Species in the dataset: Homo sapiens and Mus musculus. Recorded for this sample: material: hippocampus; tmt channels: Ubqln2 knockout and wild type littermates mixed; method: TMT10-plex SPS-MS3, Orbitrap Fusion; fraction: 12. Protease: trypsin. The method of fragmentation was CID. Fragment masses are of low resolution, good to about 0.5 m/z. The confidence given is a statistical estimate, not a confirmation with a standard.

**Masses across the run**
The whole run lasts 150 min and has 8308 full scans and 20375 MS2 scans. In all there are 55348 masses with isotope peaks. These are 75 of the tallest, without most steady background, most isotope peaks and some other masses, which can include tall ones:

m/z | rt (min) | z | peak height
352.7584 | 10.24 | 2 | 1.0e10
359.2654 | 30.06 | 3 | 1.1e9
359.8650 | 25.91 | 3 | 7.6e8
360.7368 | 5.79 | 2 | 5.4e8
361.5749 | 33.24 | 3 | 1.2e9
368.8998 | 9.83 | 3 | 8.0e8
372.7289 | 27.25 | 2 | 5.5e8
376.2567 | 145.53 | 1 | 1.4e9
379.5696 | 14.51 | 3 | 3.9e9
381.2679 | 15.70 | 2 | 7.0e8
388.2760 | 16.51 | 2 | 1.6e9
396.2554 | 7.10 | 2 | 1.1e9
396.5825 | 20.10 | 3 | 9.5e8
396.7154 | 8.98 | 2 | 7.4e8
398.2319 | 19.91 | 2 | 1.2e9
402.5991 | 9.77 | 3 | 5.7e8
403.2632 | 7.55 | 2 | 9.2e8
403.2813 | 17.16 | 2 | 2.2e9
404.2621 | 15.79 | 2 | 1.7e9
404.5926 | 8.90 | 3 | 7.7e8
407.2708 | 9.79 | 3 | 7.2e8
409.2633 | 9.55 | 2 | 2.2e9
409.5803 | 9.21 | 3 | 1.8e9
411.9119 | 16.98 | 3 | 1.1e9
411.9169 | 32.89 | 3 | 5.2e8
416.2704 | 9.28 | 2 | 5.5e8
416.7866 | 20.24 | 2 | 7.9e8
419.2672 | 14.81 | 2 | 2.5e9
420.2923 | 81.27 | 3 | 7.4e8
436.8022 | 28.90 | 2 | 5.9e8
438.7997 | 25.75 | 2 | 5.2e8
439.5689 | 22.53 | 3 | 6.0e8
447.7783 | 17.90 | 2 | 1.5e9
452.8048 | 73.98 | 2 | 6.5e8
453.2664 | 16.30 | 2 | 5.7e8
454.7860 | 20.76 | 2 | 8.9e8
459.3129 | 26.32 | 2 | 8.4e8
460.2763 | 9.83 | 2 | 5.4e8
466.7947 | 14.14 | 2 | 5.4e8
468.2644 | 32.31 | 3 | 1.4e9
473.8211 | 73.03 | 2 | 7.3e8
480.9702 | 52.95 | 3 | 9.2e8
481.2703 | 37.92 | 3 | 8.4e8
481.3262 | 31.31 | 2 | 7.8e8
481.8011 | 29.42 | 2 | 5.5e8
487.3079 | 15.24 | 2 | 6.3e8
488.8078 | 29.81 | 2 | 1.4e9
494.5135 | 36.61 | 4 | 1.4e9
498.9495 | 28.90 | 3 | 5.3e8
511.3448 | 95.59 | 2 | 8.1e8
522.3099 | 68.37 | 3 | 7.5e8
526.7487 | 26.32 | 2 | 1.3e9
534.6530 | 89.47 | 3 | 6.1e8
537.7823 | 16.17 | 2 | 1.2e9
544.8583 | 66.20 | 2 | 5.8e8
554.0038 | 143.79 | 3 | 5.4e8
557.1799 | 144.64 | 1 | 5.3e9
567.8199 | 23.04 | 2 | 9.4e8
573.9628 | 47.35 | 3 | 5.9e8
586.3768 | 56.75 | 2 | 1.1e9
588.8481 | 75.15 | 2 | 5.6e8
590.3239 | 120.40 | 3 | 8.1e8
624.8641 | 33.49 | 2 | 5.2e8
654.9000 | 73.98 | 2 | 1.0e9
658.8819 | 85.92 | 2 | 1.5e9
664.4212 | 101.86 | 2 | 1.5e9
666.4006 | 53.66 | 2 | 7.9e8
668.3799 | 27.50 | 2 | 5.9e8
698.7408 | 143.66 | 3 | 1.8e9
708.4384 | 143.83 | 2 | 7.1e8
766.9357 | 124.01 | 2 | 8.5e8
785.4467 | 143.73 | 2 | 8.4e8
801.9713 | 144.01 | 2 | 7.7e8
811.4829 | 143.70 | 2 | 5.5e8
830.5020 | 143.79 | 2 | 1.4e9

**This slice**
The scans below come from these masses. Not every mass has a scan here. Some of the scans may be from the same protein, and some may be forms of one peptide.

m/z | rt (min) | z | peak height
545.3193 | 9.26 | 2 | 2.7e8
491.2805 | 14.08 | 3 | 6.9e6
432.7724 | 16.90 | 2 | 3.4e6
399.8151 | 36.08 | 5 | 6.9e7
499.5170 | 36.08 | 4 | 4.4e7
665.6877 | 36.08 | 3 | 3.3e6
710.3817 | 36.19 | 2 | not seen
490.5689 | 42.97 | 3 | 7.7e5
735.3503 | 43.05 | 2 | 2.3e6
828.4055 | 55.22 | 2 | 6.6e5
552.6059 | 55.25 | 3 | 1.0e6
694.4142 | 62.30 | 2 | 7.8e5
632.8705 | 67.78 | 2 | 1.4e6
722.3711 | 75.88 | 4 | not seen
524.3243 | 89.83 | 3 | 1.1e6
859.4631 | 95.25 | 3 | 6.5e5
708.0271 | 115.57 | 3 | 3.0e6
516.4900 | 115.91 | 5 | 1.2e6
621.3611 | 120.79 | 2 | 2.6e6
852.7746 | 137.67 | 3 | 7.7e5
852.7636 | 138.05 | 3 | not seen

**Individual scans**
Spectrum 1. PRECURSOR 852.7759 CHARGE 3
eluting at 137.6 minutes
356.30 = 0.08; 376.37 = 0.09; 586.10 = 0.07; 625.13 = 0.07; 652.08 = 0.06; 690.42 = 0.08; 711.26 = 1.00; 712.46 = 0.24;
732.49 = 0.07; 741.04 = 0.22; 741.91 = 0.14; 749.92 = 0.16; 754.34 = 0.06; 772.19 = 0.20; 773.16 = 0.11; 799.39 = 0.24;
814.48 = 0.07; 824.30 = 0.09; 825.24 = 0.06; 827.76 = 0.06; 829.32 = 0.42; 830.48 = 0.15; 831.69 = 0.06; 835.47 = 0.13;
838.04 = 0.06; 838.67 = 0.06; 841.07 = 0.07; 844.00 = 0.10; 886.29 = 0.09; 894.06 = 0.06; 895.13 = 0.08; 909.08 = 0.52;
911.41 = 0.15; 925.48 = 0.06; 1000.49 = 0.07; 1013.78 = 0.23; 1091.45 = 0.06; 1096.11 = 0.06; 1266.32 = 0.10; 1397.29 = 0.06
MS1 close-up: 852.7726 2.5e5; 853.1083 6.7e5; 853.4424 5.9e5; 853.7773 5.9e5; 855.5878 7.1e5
Annotated peaks:
376.37: y1 +K[TMT6plex]
711.26: y4 +PTH
356.30: y4²⁺
824.30: y5 +I
911.41: y6 +S
586.10: b4
772.19: b5 +W
829.32: b6 +G
1266.32: b11
749.92: b13²⁺ +MT
754.34: b5-H2O
690.42: b12-H2O²⁺
741.04: b13-H2O²⁺
814.48: b14-H2O²⁺
1013.78: b18-H2O²⁺ or b18-NH3²⁺
712.46: y4+i
773.16: b5+i
825.24: y5+i
830.48: b6+i
Best candidate: [TMT6plex]-GQGNWGPPGGEMTFSIPTHK[TMT6plex] (confidence 90%)
From: Far upstream element-binding protein 2 (Khsrp, Q3U0V1)

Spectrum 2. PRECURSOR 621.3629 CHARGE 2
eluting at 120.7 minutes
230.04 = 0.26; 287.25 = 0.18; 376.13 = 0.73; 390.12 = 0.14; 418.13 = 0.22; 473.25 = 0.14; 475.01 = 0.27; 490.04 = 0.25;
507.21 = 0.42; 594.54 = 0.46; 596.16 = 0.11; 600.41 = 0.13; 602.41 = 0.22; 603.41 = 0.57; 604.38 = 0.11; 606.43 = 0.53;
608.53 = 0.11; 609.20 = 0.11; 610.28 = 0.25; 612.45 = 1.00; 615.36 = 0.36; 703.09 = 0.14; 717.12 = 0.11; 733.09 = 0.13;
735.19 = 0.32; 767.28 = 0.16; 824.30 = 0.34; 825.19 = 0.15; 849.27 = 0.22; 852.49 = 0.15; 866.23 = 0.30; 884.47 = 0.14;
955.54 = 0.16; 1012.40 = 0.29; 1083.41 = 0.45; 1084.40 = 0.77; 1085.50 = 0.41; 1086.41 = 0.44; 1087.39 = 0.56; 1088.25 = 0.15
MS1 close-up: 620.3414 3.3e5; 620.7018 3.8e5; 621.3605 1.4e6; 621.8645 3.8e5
Annotated peaks:
376.13: y1 +K[TMT6plex]
507.21: y2 +M
767.28: y4 +FL
824.30: y5 +G
418.13: b2 +[TMT6plex]-GM
475.01: b3 +G
735.19: b5 +FL
866.23: b6 +M
490.04: y2-NH3
390.12: a2
612.45: p-H2O²⁺
825.19: y5+i
Best candidate: [TMT6plex]-GMGFLMK[TMT6plex] (confidence 95%)
From: Stalled ribosome sensor GCN1 (Gcn1, E9PVA8)

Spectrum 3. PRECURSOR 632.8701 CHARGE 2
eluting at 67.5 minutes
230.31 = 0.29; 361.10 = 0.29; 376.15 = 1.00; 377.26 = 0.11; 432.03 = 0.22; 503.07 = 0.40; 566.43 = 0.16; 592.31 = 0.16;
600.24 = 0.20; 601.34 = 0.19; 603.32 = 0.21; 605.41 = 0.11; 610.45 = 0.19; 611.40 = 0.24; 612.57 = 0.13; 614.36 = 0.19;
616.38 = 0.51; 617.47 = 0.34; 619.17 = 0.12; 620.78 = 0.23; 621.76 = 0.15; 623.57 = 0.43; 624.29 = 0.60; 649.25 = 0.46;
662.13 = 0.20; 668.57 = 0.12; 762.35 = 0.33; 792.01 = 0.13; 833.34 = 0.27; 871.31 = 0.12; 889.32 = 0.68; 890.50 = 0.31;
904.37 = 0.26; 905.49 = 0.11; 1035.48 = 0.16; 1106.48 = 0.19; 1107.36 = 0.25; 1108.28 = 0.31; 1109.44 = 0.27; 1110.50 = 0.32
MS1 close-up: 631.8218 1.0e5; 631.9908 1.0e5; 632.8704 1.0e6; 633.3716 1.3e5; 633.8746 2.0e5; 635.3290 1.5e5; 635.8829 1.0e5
Annotated peaks:
376.15: y1 +K[TMT6plex]
592.31: y3 +TD
649.25: y4 +G
762.35: y5 +L
833.34: y6 +A
904.37: y7 +A
361.10: b1 +[TMT6plex]-M
432.03: b2 +A
503.07: b3 +A
616.38: b4 +L
889.32: b7 +GTD
871.31: b7-H2O
623.57: p-H2O²⁺
377.26: y1+i
890.50: b7+i
905.49: y7+i
Best candidate: [TMT6plex]-MAALGTDK[TMT6plex] (confidence 50%); else [TMT6plex]-MAAIGTDK[TMT6plex] (confidence 50%)
From: Transcription factor 12 (Tcf12, Q61286) (or a close relative)

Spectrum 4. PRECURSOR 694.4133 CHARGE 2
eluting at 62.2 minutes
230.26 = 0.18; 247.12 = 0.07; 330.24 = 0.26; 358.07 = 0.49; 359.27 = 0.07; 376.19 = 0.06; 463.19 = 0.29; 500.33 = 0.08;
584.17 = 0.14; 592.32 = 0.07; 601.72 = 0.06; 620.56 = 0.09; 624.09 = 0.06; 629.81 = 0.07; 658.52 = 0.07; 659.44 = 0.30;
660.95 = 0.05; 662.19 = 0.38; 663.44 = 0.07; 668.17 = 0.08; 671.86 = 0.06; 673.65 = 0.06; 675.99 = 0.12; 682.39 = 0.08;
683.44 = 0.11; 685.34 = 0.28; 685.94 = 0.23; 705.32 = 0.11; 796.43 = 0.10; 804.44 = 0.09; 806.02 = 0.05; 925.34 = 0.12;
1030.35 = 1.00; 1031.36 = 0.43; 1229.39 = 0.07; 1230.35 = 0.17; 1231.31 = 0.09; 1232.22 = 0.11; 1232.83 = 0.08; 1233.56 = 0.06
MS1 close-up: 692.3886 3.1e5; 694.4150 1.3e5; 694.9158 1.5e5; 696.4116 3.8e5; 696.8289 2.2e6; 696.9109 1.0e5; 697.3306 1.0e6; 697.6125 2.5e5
Annotated peaks:
376.19: y1 +K[TMT6plex]
463.19: y2 +S
592.32: y3 +E
705.32: y4 +L
804.44: y5 +V
1030.35: y7 +PE
358.07: b1 +[TMT6plex]-Q
584.17: b3 +PE
683.44: b4 +V
796.43: b5 +L
925.34: b6 +E
330.24: a1
685.34: p-H2O²⁺
1031.36: y7+i
Best candidate: [TMT6plex]-QPEVLESK[TMT6plex] (confidence 99%)
From: Caspase activity and apoptosis inhibitor 1 (Caap1, Q8VDY9)

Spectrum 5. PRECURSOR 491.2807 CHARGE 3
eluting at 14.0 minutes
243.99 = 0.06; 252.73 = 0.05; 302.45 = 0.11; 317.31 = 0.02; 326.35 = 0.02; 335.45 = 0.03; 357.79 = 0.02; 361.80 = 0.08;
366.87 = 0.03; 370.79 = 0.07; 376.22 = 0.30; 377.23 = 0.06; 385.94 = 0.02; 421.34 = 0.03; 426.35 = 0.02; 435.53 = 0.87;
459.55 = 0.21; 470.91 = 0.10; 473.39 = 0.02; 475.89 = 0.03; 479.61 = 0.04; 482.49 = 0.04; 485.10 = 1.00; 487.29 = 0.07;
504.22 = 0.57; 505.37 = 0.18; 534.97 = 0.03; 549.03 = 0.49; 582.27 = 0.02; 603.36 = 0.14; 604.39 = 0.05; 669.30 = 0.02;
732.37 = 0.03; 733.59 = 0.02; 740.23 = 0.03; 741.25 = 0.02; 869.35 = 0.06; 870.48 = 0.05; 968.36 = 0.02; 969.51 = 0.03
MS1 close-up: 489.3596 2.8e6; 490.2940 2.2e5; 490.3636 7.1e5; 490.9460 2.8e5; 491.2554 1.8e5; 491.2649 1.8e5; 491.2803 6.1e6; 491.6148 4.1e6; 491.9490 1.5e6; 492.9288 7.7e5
Annotated peaks:
376.22: y1 +K[TMT6plex]
504.22: y2 +Q
252.73: y2²⁺
603.36: y3 +V
302.45: y3²⁺
732.37: y4 +E
582.27: b4
669.30: b5 +S
740.23: b6 +A
370.79: b6²⁺
869.35: b7 +E
435.53: b7²⁺
968.36: b8 +V
549.03: b9²⁺ +Q
487.29: y2-NH3
377.23: y1+i
505.37: y2+i
604.39: y3+i
Best candidate: [TMT6plex]-HSGASAEVQK[TMT6plex] (confidence 99%)
From: DnaJ homolog subfamily C member 7 (Dnajc7, Q9QYI3)

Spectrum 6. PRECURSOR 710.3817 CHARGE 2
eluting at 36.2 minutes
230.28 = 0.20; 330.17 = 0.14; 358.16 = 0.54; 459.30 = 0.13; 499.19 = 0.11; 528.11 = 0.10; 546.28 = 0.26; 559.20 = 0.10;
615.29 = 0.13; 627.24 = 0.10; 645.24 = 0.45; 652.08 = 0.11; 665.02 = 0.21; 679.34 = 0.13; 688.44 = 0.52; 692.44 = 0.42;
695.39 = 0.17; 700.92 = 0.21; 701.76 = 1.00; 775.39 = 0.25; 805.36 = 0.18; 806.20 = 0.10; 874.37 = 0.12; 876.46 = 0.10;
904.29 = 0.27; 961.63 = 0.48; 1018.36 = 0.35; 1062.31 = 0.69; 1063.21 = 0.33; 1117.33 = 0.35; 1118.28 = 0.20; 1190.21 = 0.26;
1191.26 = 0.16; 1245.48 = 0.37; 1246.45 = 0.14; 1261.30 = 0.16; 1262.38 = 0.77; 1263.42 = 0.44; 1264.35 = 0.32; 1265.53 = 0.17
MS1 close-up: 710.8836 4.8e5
Annotated peaks:
615.29: y5
775.39: y6 +C[Carbamidomethyl]
874.37: y7 +V
961.63: y8 +S
1062.31: y9 +T
358.16: b1 +[TMT6plex]-Q
459.30: b2 +T
546.28: b3 +S
645.24: b4 +V
805.36: b5 +C[Carbamidomethyl]
904.29: b6 +V
1018.36: b7 +N
1117.33: b8 +V
1245.48: b9 +Q
499.19: y4-NH3
528.11: b3-H2O
627.24: b4-H2O
330.17: a1
806.20: b5+i
1063.21: y9+i
1118.28: b8+i
1246.45: b9+i
Best candidate: [TMT6plex]-QTSVC[Carbamidomethyl]VNVQR (confidence 99%)
From: Cingulin-like protein 1 (Cgnl1, Q6AW69)

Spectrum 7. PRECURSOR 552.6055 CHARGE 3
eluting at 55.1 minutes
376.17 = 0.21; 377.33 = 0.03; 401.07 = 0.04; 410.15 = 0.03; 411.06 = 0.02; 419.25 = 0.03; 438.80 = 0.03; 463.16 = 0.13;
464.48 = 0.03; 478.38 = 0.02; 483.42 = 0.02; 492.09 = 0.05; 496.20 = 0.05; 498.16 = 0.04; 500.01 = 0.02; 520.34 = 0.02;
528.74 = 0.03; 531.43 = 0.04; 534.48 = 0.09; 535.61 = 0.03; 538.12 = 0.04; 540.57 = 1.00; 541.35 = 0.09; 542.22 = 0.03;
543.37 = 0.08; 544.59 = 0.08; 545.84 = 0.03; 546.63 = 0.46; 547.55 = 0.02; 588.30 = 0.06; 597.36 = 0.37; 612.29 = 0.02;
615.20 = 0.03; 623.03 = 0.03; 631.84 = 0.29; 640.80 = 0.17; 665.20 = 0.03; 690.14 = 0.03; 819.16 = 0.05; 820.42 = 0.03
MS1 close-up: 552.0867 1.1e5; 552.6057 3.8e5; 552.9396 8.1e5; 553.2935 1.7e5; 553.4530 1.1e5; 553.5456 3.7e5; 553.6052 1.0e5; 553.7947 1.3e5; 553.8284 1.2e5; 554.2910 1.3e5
Annotated peaks:
376.17: y1 +K[TMT6plex]
463.16: y2 +S
665.20: y4 +DS
419.25: y6²⁺ +GD
534.48: y8²⁺ +TE
492.09: b2 +[TMT6plex]-MM
690.14: b4 +PT
597.36: b9²⁺
640.80: b10²⁺ +S
631.84: b10-H2O²⁺
546.63: p-H2O³⁺
377.33: y1+i
Best candidate: [TMT6plex]-MMPTEGDDSSK[TMT6plex] (confidence 99%)
From: Ubiquitin carboxyl-terminal hydrolase 7 (Usp7, Q6A4J8)

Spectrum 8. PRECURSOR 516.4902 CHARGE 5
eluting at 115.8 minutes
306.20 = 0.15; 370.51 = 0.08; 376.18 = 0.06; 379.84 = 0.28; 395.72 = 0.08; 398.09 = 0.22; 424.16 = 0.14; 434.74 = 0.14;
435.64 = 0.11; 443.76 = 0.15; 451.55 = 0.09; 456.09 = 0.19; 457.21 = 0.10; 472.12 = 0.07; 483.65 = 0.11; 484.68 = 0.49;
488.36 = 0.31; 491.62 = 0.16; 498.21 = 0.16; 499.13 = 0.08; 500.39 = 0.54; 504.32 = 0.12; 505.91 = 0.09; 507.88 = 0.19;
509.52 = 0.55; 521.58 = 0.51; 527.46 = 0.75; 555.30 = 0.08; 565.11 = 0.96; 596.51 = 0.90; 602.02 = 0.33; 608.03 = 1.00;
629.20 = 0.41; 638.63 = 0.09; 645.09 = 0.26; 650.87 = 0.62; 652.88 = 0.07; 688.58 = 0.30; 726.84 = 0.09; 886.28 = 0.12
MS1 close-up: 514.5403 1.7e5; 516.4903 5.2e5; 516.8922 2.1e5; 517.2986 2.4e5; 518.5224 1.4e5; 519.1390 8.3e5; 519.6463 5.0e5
Annotated peaks:
596.51: y10²⁺
652.88: y11²⁺ +I
726.84: y12²⁺ +F
484.68: y12³⁺
527.46: y13³⁺ +Q
565.11: y14³⁺ +L
650.87: y16³⁺ +EQ
688.58: y17³⁺ +L
629.20: b4
886.28: b6 +EQ
498.21: b3-H2O
488.36: a3
398.09: b2-NH3 or y10³⁺
Best candidate: [TMT6plex]-QGTLEQLQFIPGHHLPQHLR (confidence 90%)
From: Protein shisa-7 (Shisa7, Q8C3Q5)

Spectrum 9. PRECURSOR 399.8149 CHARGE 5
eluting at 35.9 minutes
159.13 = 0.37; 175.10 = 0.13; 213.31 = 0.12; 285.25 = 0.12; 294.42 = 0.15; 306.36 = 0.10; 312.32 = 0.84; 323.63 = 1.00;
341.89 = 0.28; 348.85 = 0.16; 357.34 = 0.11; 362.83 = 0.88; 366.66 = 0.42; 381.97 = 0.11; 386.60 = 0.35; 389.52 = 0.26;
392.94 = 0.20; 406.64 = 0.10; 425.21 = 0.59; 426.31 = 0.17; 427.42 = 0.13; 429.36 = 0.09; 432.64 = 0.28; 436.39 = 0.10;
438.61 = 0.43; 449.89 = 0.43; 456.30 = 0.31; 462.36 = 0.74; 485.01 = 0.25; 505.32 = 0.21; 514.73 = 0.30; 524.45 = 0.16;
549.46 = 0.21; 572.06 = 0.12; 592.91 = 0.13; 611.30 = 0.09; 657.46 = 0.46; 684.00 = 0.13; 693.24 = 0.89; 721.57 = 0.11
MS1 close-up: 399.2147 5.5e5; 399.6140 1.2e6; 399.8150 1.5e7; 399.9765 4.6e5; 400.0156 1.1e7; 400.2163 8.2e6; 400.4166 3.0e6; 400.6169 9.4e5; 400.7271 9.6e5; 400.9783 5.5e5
Annotated peaks:
175.10: y1 +R
312.32: y2 +H
425.21: y3 +L
213.31: y3²⁺
611.30: y4 +W
306.36: y4²⁺
341.89: y5²⁺ +A
406.64: y6²⁺ +E
449.89: y7²⁺ +S
514.73: y8²⁺ +E
572.06: y9²⁺ +D
362.83: b2²⁺ +[TMT6plex]-K[TMT6plex]H
485.01: b4²⁺ +ED
549.46: b5²⁺ +E
592.91: b6²⁺ +S
657.46: b7²⁺ +E
438.61: b7³⁺
693.24: b8²⁺ +A
462.36: b8³⁺
524.45: b9³⁺ +W
684.00: b8-H2O²⁺
294.42: b1²⁺ or y7-H2O³⁺
159.13: immonium W
426.31: y3+i
Best candidate: [TMT6plex]-K[TMT6plex]HEDESEAWLHR (confidence 99%)
From: A-type potassium channel modulatory protein DPP6 (Dpp6, Q9Z218)

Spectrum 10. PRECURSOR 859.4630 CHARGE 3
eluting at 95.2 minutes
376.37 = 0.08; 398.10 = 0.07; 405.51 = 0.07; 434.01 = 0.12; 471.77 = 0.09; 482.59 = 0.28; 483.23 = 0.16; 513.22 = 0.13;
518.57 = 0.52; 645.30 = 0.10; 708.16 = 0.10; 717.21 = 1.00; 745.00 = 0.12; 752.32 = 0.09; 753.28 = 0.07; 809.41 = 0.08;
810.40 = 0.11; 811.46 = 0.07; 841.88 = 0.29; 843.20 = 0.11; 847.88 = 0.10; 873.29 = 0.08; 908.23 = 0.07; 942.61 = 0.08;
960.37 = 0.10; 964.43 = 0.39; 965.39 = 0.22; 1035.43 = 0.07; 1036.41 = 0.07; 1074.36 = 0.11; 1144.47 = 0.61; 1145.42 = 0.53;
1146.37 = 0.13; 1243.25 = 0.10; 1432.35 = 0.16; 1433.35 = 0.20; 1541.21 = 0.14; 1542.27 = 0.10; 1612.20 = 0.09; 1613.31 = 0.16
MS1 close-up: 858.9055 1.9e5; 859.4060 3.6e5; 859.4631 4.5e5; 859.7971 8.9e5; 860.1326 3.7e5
Annotated peaks:
376.37: y1 +K[TMT6plex]
513.22: y2 +H
810.40: y5 +PAE
405.51: y5²⁺
434.01: y6²⁺ +G
964.43: y7 +P
482.59: y7²⁺
1035.43: y8 +A
518.57: y8²⁺
717.21: y13²⁺
752.32: y14²⁺ +A
809.41: y15²⁺ +L
1074.36: y20²⁺
645.30: b4
873.29: b6 +VE
960.37: b7 +S
1144.47: b9 +LA
708.16: y13-H2O²⁺ or y13-NH3²⁺
811.46: y5+i
965.39: y7+i
1145.42: b9+i
Best candidate: [TMT6plex]-TVNTVESLAPGGADAPGPAEHK[TMT6plex] (confidence 99%)
From: OTU domain-containing protein 7A (Otud7a, Q8R554)

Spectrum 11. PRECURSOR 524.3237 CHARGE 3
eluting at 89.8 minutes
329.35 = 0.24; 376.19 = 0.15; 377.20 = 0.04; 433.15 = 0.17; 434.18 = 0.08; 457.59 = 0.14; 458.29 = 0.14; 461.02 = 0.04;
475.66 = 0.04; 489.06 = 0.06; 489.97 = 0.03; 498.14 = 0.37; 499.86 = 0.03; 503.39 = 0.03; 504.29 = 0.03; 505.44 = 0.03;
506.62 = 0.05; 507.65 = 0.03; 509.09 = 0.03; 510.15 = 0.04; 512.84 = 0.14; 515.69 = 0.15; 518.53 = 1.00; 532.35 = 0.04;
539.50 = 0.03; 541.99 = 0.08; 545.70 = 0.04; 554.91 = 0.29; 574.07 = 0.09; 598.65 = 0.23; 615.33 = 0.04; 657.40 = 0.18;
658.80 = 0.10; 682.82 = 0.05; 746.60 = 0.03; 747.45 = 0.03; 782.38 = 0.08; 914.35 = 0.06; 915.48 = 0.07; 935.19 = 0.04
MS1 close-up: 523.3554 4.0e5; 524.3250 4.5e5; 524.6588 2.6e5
Annotated peaks:
376.19: y1 +K[TMT6plex]
657.40: y4 +PAL
329.35: y4²⁺
914.35: b7
457.59: b7²⁺
598.65: b10²⁺ +PAL
518.53: p-H2O³⁺
377.20: y1+i
Best candidate: [TMT6plex]-APSISQTPALK[TMT6plex] (confidence 90%)
From: DDHD domain containing 1 (Ddhd1, F8WIJ5)

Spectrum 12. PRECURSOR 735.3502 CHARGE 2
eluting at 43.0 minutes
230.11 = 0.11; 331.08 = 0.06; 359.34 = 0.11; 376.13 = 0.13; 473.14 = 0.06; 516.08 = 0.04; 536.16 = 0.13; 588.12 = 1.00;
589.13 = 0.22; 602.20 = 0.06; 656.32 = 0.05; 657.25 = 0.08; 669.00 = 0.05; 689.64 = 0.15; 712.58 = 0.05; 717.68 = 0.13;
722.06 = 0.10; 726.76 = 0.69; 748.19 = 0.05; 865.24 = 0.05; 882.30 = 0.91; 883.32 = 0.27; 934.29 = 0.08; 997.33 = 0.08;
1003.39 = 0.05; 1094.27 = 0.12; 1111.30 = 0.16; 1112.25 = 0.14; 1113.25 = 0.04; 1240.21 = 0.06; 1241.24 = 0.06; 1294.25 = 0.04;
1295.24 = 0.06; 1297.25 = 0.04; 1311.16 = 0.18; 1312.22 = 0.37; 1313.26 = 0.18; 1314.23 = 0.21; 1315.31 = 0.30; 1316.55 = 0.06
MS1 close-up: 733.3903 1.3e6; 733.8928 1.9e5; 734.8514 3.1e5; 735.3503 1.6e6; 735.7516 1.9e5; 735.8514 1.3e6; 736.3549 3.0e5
Annotated peaks:
376.13: y1 +K[TMT6plex]
536.16: y2 +C[Carbamidomethyl]
722.06: y3 +W
882.30: y4 +C[Carbamidomethyl]
997.33: y5 +D
1111.30: y6 +N
473.14: b2 +[TMT6plex]-EN
588.12: b3 +D
748.19: b4 +C[Carbamidomethyl]
934.29: b5 +W
1094.27: b6 +C[Carbamidomethyl]
865.24: y4-NH3
331.08: a1
589.13: b3+i
883.32: y4+i
1112.25: y6+i
Best candidate: [TMT6plex]-ENDC[Carbamidomethyl]WC[Carbamidomethyl]K[TMT6plex] (confidence 99%)
From: BMP/retinoic acid-inducible neural-specific protein 2 (Brinp2, Q6DFY8)

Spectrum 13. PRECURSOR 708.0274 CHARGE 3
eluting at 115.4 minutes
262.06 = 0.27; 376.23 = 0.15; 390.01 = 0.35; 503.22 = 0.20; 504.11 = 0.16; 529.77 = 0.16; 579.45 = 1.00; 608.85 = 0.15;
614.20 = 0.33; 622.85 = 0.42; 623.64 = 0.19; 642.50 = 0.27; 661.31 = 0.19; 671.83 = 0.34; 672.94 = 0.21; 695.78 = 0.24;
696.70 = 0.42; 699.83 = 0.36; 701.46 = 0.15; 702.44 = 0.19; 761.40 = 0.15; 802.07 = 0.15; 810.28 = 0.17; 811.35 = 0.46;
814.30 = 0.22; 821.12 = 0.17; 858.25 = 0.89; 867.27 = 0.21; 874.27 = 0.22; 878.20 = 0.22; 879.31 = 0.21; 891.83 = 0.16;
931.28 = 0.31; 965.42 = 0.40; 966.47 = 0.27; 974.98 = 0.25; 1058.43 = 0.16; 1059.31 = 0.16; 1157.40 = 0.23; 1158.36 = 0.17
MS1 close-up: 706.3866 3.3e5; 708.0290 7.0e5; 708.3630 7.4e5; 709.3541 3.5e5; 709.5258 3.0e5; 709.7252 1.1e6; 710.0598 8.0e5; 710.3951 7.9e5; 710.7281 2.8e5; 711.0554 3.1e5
Annotated peaks:
262.06: y2 +SR
390.01: y3 +Q
503.22: y4 +L
661.31: y6 +GT
821.12: y7 +C[Carbamidomethyl]
878.20: y8 +G
614.20: b4
814.30: b6 +SL
1058.43: b8 +DE
529.77: b8²⁺
1157.40: b9 +V
579.45: b9²⁺
622.85: b10²⁺ +S
810.28: b14²⁺
867.27: b15²⁺ +L
931.28: b16²⁺ +Q
965.42: y9 or b17-H2O²⁺
1158.36: b9+i
Best candidate: [TMT6plex]-DGLVSLDEVSGC[Carbamidomethyl]GTLQSR (confidence 99%)
From: Sphingosine kinase 2 (Sphk2, Q9JIA7)

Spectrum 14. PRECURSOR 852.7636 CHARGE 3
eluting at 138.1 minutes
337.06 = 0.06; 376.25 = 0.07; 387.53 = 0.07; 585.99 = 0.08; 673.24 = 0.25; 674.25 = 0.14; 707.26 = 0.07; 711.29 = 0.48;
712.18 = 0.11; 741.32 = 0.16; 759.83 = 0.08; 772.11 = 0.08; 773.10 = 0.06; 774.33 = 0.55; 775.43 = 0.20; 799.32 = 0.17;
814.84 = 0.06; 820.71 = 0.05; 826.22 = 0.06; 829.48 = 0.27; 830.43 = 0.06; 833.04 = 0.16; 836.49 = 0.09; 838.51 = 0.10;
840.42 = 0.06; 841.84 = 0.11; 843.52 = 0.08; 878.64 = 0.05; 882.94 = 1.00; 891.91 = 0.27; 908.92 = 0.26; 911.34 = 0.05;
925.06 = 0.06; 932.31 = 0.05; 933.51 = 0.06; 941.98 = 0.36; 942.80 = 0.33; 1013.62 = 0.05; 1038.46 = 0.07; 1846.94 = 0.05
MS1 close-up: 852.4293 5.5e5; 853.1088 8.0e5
Annotated peaks:
376.25: y1 +K[TMT6plex]
711.29: y4 +PTH
911.34: y6 +SI
891.91: y15-H2O²⁺
1013.62: b20-H2O²⁺
741.32: b15-NH3²⁺ or b15-H2O²⁺
712.18: y4+i
Best candidate: GRGQGNWGPPGGEM[Oxidation]TFSIPTHK[TMT6plex] (confidence 45%)
From: Far upstream element-binding protein 2 (Khsrp, Q3U0V1), if the peptide is right

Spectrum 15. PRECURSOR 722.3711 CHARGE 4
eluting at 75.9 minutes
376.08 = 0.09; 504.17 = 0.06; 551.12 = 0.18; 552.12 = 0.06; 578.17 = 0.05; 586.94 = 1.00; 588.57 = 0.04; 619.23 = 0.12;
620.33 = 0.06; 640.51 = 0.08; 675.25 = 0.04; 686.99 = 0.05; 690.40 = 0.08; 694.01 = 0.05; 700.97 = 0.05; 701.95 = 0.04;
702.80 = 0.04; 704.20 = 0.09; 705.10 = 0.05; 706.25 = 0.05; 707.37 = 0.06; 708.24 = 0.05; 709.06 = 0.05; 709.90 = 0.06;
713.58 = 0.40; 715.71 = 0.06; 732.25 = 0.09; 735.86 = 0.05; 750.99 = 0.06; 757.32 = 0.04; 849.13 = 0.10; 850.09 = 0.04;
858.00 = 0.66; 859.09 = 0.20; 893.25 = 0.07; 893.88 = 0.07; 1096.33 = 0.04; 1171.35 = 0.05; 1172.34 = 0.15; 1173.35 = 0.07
Annotated peaks:
376.08: y1 +K[TMT6plex]
504.17: y2 +Q
619.23: y3 +D
732.25: y4 +L
858.00: y14²⁺
893.25: y15²⁺ +A
551.12: b10²⁺
1172.34: b11 +A
735.86: b14²⁺ +PNS
586.94: b5 or b11²⁺
849.13: y14-H2O²⁺ or y14-NH3²⁺
620.33: y3+i
1173.35: b11+i
Best candidate: [TMT6plex]-AAGSAQGSNQAPNSPSEGNSLLDQK[TMT6plex] (confidence 90%)
From: Cingulin-like protein 1 (Cgnl1, Q6AW69)

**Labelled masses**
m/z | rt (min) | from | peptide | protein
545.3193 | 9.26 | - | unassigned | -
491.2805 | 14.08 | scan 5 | [TMT6plex]-HSGASAEVQK[TMT6plex] | Dnajc7
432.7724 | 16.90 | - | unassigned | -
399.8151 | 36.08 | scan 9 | [TMT6plex]-K[TMT6plex]HEDESEAWLHR | Dpp6
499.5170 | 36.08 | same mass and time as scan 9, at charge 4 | [TMT6plex]-K[TMT6plex]HEDESEAWLHR | Dpp6
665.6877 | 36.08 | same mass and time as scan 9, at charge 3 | [TMT6plex]-K[TMT6plex]HEDESEAWLHR | Dpp6
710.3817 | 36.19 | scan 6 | [TMT6plex]-QTSVC[Carbamidomethyl]VNVQR | Cgnl1
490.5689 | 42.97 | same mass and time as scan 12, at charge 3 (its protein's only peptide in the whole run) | [TMT6plex]-ENDC[Carbamidomethyl]WC[Carbamidomethyl]K[TMT6plex] | Brinp2 (rests on one peptide)
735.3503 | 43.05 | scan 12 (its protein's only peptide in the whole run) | [TMT6plex]-ENDC[Carbamidomethyl]WC[Carbamidomethyl]K[TMT6plex] | Brinp2 (rests on one peptide)
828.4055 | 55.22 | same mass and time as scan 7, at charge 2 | [TMT6plex]-MMPTEGDDSSK[TMT6plex] | Usp7
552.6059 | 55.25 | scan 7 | [TMT6plex]-MMPTEGDDSSK[TMT6plex] | Usp7
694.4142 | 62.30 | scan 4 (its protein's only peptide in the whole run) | [TMT6plex]-QPEVLESK[TMT6plex] | Caap1 (rests on one peptide)
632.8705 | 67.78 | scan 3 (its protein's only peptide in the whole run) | [TMT6plex]-MAALGTDK[TMT6plex] (I or L uncertain) | Tcf12 (or a close relative) (rests on one peptide)
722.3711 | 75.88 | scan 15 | [TMT6plex]-AAGSAQGSNQAPNSPSEGNSLLDQK[TMT6plex] | Cgnl1
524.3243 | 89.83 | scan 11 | [TMT6plex]-APSISQTPALK[TMT6plex] | Ddhd1
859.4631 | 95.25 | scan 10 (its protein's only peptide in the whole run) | [TMT6plex]-TVNTVESLAPGGADAPGPAEHK[TMT6plex] | Otud7a (rests on one peptide)
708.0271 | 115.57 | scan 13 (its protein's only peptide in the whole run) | [TMT6plex]-DGLVSLDEVSGC[Carbamidomethyl]GTLQSR | Sphk2 (rests on one peptide)
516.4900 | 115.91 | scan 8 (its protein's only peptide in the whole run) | [TMT6plex]-QGTLEQLQFIPGHHLPQHLR | Shisa7 (rests on one peptide)
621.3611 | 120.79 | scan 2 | [TMT6plex]-GMGFLMK[TMT6plex] | Gcn1
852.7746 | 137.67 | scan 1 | [TMT6plex]-GQGNWGPPGGEMTFSIPTHK[TMT6plex] | Khsrp
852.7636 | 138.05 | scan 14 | GRGQGNWGPPGGEM[Oxidation]TFSIPTHK[TMT6plex] (only a guess) | Khsrp, if the peptide is right

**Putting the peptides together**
- Scans 6 and 15: 2 peptides of Cingulin-like protein 1 (Cgnl1, Q6AW69). These scans cover residues 231-240 and 588-612 of its 1297 residues.